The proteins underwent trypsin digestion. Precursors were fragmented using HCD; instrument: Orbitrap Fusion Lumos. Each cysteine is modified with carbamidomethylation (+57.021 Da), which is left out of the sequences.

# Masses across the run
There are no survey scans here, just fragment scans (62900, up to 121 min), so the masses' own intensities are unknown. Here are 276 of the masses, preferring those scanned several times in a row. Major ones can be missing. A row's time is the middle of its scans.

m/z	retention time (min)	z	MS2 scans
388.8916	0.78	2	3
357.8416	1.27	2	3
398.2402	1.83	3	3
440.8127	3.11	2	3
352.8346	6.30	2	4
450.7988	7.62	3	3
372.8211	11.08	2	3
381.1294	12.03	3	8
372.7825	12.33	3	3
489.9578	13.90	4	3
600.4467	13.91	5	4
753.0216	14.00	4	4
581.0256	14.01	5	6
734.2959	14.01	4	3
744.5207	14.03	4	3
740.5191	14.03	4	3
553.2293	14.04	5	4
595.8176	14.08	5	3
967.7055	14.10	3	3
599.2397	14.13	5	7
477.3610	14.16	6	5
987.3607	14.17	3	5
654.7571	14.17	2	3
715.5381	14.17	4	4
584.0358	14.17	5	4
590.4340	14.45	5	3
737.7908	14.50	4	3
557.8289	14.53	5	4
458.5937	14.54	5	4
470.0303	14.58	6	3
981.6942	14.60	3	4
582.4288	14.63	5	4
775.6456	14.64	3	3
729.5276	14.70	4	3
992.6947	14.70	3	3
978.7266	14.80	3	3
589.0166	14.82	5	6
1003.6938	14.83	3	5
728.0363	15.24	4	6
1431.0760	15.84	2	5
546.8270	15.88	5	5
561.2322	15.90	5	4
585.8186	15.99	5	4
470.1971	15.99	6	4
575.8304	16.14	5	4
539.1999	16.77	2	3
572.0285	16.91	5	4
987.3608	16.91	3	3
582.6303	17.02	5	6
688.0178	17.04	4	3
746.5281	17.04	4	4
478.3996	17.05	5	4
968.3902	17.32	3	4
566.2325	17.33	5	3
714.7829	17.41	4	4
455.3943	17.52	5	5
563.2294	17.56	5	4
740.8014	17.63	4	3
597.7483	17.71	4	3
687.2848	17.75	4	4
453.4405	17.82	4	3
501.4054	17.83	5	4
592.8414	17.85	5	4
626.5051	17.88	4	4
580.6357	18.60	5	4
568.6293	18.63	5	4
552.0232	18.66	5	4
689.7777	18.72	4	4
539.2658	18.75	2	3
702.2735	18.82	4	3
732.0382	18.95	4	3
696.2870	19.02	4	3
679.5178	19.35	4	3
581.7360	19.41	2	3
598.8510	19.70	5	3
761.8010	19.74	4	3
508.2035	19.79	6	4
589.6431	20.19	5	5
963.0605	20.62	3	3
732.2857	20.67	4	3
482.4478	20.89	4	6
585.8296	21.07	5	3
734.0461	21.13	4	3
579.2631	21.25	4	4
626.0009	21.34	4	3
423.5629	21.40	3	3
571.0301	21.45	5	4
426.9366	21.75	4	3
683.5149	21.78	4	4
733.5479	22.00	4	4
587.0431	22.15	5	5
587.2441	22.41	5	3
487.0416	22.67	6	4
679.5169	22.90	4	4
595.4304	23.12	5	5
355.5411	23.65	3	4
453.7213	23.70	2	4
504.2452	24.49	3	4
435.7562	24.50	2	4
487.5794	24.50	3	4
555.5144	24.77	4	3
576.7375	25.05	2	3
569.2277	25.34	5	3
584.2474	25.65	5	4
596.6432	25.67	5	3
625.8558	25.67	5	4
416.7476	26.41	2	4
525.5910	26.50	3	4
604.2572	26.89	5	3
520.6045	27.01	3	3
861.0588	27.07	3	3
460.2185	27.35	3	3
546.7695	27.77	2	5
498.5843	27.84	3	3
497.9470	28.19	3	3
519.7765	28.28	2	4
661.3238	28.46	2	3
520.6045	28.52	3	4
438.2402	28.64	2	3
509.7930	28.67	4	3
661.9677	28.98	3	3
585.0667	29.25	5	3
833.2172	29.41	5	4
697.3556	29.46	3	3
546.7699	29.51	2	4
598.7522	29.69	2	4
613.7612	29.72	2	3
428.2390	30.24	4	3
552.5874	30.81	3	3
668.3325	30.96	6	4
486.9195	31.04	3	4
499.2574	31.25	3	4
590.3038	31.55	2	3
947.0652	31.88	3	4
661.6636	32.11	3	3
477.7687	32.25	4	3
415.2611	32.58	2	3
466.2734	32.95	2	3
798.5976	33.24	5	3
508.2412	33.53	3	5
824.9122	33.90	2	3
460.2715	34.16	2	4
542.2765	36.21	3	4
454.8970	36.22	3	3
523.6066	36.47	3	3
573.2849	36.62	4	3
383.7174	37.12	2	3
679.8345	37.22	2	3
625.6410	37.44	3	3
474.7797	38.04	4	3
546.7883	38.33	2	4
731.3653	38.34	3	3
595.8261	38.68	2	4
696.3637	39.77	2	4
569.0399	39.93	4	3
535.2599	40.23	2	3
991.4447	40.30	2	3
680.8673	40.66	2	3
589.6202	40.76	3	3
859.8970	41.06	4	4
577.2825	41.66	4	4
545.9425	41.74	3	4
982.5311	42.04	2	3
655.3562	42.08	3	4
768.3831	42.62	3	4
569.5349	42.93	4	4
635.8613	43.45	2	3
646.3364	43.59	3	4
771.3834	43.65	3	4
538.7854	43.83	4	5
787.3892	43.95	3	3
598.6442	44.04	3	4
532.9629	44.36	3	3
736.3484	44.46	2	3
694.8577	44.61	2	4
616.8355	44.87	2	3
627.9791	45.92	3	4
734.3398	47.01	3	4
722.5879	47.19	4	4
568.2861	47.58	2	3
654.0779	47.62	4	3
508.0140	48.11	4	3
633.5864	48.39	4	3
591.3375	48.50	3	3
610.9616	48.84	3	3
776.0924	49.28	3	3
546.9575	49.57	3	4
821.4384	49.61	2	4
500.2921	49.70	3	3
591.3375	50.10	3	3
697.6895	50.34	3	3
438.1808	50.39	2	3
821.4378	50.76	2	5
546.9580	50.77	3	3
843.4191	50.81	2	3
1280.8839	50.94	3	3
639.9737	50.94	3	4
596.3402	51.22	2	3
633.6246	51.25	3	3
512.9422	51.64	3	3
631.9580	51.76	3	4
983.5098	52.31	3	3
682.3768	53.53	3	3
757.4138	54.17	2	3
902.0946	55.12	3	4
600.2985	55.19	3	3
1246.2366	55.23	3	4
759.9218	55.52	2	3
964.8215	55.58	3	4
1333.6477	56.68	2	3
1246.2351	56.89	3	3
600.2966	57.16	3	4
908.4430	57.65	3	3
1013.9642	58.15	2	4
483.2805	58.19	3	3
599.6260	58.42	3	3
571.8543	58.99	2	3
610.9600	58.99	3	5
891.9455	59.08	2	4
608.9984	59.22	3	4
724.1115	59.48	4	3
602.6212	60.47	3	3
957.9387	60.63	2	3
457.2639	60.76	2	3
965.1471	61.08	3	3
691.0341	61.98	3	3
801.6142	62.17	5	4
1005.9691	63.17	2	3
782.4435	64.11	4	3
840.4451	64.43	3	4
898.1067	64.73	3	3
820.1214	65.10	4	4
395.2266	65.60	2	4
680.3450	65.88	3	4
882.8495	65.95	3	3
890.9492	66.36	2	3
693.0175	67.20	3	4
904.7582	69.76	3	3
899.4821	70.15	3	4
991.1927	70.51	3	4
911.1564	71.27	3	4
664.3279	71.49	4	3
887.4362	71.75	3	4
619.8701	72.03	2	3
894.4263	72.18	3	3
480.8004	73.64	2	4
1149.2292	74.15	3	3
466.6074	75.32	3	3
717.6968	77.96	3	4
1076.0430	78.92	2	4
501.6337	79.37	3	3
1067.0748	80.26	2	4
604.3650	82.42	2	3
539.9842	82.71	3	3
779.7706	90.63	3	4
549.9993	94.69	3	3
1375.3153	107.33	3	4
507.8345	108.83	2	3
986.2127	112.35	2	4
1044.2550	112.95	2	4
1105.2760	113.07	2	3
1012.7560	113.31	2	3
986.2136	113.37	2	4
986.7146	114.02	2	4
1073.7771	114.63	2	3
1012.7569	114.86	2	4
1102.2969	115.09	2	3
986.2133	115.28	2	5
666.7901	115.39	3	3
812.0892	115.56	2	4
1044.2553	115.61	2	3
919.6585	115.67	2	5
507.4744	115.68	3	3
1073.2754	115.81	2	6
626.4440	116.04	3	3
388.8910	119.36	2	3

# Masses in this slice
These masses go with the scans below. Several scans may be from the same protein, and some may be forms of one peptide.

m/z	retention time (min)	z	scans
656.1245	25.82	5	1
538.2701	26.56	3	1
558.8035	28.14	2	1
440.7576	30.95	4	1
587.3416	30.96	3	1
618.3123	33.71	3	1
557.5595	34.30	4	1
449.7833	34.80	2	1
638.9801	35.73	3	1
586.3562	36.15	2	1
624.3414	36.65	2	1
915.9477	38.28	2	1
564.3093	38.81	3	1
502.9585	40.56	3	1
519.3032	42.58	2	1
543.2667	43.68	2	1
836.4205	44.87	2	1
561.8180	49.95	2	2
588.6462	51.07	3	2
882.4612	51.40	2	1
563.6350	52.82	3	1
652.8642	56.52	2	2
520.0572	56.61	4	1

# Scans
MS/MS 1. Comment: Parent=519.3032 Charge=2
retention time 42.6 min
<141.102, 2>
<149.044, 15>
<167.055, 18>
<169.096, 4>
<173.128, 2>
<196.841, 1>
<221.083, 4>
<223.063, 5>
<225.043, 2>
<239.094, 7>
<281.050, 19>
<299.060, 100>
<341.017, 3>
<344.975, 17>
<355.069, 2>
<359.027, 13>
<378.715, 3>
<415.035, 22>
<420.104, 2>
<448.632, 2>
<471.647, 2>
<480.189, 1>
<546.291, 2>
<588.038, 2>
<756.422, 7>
Assignments:
756.422,y6+
169.096,b2+
378.715,y6++
141.102,a2+
546.291,y4+
What it could be:
#1 APLPLEELR 0.90

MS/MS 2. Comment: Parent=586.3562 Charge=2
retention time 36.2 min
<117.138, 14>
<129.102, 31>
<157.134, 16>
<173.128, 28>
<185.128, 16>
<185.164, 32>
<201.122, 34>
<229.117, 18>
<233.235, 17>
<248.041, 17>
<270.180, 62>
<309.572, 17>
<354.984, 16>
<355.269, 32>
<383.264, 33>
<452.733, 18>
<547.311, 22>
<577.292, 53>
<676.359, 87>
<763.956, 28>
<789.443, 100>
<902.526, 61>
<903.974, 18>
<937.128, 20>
Assignments:
789.443,y8+
676.359,y7+
270.180,b3+
902.526,y9+
577.292,y6+
201.122,y2-NH3+
383.264,b4+
355.269,a4+
129.102,y1-H2O+
What it could be:
#1 LGVILVNSASAK 0.90

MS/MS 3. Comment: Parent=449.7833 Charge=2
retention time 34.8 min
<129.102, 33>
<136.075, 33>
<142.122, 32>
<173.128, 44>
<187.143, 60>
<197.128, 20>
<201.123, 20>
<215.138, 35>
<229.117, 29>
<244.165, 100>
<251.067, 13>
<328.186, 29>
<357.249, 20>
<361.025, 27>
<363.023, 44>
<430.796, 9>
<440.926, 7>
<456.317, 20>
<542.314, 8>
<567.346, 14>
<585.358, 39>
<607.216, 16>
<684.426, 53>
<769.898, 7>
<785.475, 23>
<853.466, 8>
Assignments:
244.165,y2+
187.143,a2+
684.426,y6+
173.128,int(TV-CO)
585.358,y5+
215.138,b2+
129.102,y1-H2O+
229.117,int(VE)
328.186,int(VEV)
785.475,y7+
357.249,y3+
201.123,int(TV)
456.317,y4+
197.128,b2-H2O+
567.346,y5-H2O+
542.314,b5+
What it could be:
#1 LTVEVLPK 0.99

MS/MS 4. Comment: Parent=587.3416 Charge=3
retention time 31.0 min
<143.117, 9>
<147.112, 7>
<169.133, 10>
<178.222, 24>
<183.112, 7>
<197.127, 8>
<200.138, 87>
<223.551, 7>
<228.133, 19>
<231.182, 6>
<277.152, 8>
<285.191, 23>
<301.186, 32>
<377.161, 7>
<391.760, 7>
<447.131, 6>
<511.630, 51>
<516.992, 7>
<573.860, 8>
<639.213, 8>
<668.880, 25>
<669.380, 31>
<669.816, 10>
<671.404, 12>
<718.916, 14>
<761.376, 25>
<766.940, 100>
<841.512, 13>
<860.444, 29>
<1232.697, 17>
Assignments:
766.940,y15++
200.138,a2+
511.630,y15+++
301.186,y3+
669.380,y13++ isotope
668.880,y13++
228.133,b2+
841.512,y8+
671.404,y6+
169.133,int(PV-CO)
197.127,int(PV)
147.112,y1+
What it could be:
#1 NIPVGSTIHGIELKPGK 0.90

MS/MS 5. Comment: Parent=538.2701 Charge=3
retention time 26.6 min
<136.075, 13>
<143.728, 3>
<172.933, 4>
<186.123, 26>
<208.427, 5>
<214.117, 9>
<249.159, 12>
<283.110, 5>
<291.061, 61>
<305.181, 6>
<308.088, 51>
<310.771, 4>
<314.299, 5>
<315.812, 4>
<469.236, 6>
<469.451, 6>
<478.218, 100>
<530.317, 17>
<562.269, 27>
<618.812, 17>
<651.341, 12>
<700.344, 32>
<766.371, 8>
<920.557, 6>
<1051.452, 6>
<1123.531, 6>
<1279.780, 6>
Assignments:
700.344,y12++
562.269,y10++
186.123,a2+
618.812,y11++
136.075,Imm-Y
214.117,b2+
305.181,y3+
469.236,y8++
1123.531,y10+
What it could be:
#1 NVYLGEYTRPDGTK 0.90

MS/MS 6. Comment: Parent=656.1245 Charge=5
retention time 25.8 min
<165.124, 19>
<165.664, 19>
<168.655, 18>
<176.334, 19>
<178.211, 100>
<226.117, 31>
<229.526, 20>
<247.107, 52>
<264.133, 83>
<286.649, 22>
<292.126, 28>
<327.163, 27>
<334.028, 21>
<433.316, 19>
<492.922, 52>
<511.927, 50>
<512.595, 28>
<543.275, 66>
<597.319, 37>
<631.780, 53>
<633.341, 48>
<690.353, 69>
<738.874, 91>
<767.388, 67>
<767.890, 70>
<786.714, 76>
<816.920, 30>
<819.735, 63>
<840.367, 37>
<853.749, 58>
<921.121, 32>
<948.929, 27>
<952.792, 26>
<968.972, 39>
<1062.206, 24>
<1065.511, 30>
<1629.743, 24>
Assignments:
738.874,y12++
264.133,a2+
786.714,y21+++
767.890,y13++ isotope
690.353,y11++
767.388,y13++
819.735,y22+++
492.922,y12+++
511.927,y13+++
597.319,y9++
226.117,int(PQ)
816.920,y14++
1065.511,y19++
292.126,b2+
327.163,int(PQT)
What it could be:
#1 QYPQTTTVVEGHTDSVGPDAYNQKLSERR 0.90

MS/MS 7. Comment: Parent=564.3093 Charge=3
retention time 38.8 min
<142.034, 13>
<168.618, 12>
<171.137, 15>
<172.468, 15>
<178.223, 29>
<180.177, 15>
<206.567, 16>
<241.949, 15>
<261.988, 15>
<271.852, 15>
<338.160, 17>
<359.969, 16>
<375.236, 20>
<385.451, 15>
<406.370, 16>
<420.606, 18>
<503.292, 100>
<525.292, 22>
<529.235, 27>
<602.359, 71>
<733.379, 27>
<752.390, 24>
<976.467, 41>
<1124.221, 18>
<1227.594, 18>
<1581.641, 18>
Assignments:
503.292,y4+
602.359,y5+
976.467,b9+
733.379,b7+
375.236,y3+
What it could be:
#1 KALGEAYENLVQTVR 0.90

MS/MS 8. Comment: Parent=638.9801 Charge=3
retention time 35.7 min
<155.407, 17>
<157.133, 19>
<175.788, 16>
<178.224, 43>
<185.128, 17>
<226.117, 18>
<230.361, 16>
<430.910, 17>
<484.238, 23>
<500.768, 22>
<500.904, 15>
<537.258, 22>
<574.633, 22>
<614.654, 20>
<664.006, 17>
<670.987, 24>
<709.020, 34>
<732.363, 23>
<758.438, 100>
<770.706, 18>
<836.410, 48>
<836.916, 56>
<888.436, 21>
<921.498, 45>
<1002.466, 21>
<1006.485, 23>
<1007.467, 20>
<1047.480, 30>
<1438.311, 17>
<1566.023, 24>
Assignments:
537.258,y9++
888.436,y7+
1002.466,y8+
157.133,a2+
185.128,b2+
What it could be:
#1 LAESEQALANFTEQHAR 0.90

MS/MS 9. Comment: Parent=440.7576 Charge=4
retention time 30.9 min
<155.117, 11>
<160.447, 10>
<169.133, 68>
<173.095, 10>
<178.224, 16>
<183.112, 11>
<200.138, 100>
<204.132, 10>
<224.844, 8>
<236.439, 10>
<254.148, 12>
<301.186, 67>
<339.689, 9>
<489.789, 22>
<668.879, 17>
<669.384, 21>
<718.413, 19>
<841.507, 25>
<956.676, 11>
The same neutral mass as scan 4, in a different charge state and at about the same time. The peaks in common include that scan's y3+, y8+ and y13++.
Assignments:
200.138,a2+
301.186,y3+
841.507,y8+
489.789,y9++
669.384,y13++ isotope
718.413,y14++
668.879,y13++
254.148,int(PVG)
204.132,y2+
What it could be:
#1 NIPVGSTIHGIELKPGK 0.90

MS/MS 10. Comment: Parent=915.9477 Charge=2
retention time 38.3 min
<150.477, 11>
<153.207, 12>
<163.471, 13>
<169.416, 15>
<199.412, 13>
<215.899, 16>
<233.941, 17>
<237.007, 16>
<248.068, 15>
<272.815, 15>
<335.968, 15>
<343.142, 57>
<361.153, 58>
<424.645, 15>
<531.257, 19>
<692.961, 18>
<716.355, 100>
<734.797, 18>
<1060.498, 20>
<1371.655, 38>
Assignments:
716.355,y6+
361.153,b3+
343.142,b3-H2O+
531.257,b5+
248.068,b2+
What it could be:
#1 CSIVAIQEVDPQETNK 0.90

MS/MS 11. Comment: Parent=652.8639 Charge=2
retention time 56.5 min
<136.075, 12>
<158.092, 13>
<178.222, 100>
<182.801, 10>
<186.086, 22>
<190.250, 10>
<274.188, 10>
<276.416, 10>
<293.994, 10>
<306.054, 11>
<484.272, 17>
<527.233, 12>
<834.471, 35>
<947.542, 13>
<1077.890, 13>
Assignments:
834.471,y8+
186.086,b2+
158.092,a2+
947.542,y9+
What it could be:
#1 NAATLGEFLALGK 0.90

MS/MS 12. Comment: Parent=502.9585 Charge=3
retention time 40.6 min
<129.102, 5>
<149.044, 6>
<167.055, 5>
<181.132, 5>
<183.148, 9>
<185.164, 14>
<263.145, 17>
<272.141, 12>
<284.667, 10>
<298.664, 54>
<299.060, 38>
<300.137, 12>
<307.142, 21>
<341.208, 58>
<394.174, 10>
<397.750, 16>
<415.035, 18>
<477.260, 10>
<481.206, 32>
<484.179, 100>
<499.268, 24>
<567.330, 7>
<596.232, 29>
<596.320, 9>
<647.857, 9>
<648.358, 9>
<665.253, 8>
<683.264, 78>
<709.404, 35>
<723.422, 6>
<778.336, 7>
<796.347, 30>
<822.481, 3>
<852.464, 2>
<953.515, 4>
Assignments:
185.164,a2+
477.260,y9++
648.358,y12++ isotope
647.857,y12++
723.422,y7+
953.515,y9+
852.464,y8+
What it could be:
#1 IVDLLTEHAAAVVR 0.90

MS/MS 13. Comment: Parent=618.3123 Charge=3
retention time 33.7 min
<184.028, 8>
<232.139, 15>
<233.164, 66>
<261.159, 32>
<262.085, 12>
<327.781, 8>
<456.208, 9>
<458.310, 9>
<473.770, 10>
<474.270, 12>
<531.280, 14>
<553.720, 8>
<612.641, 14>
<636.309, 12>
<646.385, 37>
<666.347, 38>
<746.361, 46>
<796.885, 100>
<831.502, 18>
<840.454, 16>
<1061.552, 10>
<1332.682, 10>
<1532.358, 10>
Assignments:
796.885,y15++
233.164,a2+
746.361,y14++
666.347,y13++
646.385,y6+
261.159,b2+
831.502,y8+
232.139,y2+
531.280,y10++
262.085,int(TC)
473.770,y9++
1061.552,y10+
458.310,y4+
What it could be:
#1 FLTCGNVDDGKSTLIGR 0.99

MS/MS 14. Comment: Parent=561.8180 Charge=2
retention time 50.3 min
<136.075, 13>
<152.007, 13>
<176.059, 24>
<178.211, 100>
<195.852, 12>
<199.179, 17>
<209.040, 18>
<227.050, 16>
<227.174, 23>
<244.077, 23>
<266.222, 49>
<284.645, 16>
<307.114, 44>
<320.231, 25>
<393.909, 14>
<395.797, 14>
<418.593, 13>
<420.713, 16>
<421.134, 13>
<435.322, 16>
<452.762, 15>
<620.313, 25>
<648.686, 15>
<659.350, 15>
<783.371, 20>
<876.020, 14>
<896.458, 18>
Assignments:
227.174,b2+
783.371,y7+
896.458,y8+
199.179,a2+
What it could be:
#1 LILEHGVDAR 0.45

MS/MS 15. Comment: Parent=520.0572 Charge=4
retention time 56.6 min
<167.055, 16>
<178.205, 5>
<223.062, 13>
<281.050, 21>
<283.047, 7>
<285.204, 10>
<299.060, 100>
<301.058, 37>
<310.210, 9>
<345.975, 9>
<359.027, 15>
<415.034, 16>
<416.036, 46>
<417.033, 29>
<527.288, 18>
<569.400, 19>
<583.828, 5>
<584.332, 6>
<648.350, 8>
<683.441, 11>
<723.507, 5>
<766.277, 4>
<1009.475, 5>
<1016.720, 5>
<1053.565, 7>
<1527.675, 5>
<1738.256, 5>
Assignments:
569.400,y5+
527.288,b9++
683.441,y6+
285.204,y5++
648.350,b11++
1053.565,b9+
584.332,b10++ isotope
583.828,b10++
What it could be:
#1 LFKDHDLALLEVNPLVIK 0.90

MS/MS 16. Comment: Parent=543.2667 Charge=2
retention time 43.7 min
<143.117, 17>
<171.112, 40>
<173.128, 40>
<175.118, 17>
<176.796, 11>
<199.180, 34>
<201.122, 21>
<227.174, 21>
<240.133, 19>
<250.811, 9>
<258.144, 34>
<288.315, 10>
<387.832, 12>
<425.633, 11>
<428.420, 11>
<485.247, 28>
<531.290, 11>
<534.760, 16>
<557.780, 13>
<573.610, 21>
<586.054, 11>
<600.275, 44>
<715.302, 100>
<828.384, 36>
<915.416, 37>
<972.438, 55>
Assignments:
715.302,y5+
972.438,y8+
600.275,y4+
171.112,b2+
173.128,int(SL-CO)
915.416,y7+
828.384,y6+
258.144,b3+
485.247,y3+
201.122,int(SL)
240.133,b3-H2O+
143.117,a2+
175.118,y1+
What it could be:
#1 IGSLDDFYR 0.99

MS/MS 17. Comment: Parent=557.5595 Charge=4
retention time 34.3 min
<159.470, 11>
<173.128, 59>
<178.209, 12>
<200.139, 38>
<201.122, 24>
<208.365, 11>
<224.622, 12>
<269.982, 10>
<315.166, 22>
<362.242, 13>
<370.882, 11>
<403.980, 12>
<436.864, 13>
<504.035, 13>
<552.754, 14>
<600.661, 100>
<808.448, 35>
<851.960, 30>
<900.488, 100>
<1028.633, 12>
Assignments:
900.488,y16++
600.661,y16+++
173.128,a2+
808.448,y14++
851.960,y15++
201.122,b2+
315.166,b3+
What it could be:
#1 TVNIPSYQVRPGDVVAVREK 0.90

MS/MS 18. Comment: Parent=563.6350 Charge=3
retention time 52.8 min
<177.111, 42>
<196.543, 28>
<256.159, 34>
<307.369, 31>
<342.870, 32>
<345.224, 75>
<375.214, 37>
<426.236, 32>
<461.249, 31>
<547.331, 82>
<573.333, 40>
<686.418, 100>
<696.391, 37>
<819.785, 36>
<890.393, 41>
Assignments:
686.418,y6+
345.224,y3+
890.393,b8+
573.333,y5+
What it could be:
#1 MDKGETDLILIDLGR 0.90

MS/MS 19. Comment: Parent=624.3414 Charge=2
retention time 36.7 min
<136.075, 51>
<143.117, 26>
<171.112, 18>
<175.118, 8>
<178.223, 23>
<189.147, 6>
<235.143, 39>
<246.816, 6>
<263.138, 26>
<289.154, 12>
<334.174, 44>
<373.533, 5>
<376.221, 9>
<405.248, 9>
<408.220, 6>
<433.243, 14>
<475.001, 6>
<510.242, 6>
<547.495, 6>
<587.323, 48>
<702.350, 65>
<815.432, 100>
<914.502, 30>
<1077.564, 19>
Assignments:
815.432,y7+
702.350,y6+
136.075,Imm-Y
587.323,y5+
334.174,b3+
235.143,int(VY-CO)
914.502,y8+
143.117,a2+
263.138,int(VY)
1077.564,y9+
171.112,b2+
433.243,b4+
405.248,a4+
376.221,int(YVL)
175.118,y1+
408.220,y7++
What it could be:
#1 AVYVLDGQNLR 0.99

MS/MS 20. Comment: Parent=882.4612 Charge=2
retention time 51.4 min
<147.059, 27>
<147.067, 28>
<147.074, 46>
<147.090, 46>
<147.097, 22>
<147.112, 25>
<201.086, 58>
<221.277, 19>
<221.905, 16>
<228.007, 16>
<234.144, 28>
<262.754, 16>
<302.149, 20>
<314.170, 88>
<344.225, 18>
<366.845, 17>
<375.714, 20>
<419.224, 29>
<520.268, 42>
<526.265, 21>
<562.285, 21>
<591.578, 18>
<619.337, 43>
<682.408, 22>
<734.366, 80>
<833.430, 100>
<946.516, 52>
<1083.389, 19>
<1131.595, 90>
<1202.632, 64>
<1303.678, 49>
Assignments:
833.430,y8+
1131.595,y11+
314.170,b3+
734.366,y7+
1202.632,y12+
201.086,b2+
946.516,y9+
1303.678,y13+
619.337,y6+
520.268,y5+
419.224,y4+
234.144,y2+
147.112,y1+
562.285,b5+
What it could be:
#1 AELFTAGQLVDVTGQSK 0.99

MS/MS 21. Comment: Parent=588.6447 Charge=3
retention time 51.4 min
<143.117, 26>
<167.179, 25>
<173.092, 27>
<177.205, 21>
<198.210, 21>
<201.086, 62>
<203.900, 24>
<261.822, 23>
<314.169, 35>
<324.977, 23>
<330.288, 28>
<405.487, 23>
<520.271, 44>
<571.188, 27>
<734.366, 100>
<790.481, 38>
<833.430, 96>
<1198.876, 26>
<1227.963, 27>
The same neutral mass as scan 20, in a different charge state and at about the same time. The peaks in common include scan 20's b2+, b3+, y5+, y7+ and y8+.
Assignments:
734.366,y7+
833.430,y8+
201.086,b2+
520.271,y5+
314.169,b3+
173.092,a2+
What it could be:
#1 AELFTAGQLVDVTGQSK 0.90

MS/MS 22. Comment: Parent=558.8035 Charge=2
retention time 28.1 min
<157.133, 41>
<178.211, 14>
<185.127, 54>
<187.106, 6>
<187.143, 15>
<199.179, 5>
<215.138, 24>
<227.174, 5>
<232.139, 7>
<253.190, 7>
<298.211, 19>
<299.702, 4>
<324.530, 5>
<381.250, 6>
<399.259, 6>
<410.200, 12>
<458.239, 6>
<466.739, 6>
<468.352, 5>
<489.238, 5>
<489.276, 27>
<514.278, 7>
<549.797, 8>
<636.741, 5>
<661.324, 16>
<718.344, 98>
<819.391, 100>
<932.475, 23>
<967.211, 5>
Assignments:
819.391,y8+
185.127,b2+
157.133,a2+
932.475,y9+
298.211,b3+
410.200,y8++
549.797,precursor-H2O++
466.739,y9++
489.238,y4+
What it could be:
#1 LALAASTQADR 0.45

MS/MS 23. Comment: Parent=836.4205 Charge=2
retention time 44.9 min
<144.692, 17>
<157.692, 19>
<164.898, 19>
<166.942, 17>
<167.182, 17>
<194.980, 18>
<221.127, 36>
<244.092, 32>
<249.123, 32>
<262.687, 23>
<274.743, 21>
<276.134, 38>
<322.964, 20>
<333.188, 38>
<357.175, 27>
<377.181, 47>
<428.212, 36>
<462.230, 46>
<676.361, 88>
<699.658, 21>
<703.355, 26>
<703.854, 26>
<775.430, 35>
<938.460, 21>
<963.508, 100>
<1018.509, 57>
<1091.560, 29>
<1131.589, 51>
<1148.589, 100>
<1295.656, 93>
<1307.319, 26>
Assignments:
1148.589,y11+
963.508,y9+
1295.656,y12+
676.361,y6+
377.181,b3+
462.230,y4+
333.188,y3+
276.134,int(FQ)
221.127,a2+
775.430,y7+
249.123,b2+
1091.560,y10+
703.854,y13-NH3++
703.355,y13-H2O++
What it could be:
#1 TFQFGQSTVTLETGR 0.99

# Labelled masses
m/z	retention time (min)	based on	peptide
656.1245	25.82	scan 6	QYPQTTTVVEGHTDSVGPDAYNQKLSERR
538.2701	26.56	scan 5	NVYLGEYTRPDGTK
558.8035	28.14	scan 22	LALAASTQADR (only a guess)
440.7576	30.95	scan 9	NIPVGSTIHGIELKPGK
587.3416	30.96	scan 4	NIPVGSTIHGIELKPGK
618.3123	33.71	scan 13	FLTCGNVDDGKSTLIGR
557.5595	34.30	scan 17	TVNIPSYQVRPGDVVAVREK
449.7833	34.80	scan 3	LTVEVLPK
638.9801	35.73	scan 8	LAESEQALANFTEQHAR
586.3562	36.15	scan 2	LGVILVNSASAK
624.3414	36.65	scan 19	AVYVLDGQNLR
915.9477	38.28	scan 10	CSIVAIQEVDPQETNK
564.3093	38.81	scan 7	KALGEAYENLVQTVR
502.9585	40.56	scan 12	IVDLLTEHAAAVVR
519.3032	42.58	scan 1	APLPLEELR
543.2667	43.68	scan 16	IGSLDDFYR
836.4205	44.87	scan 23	TFQFGQSTVTLETGR
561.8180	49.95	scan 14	LILEHGVDAR (only a guess)
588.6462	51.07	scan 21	AELFTAGQLVDVTGQSK
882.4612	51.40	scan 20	AELFTAGQLVDVTGQSK
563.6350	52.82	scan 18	MDKGETDLILIDLGR
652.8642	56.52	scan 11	NAATLGEFLALGK
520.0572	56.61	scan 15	LFKDHDLALLEVNPLVIK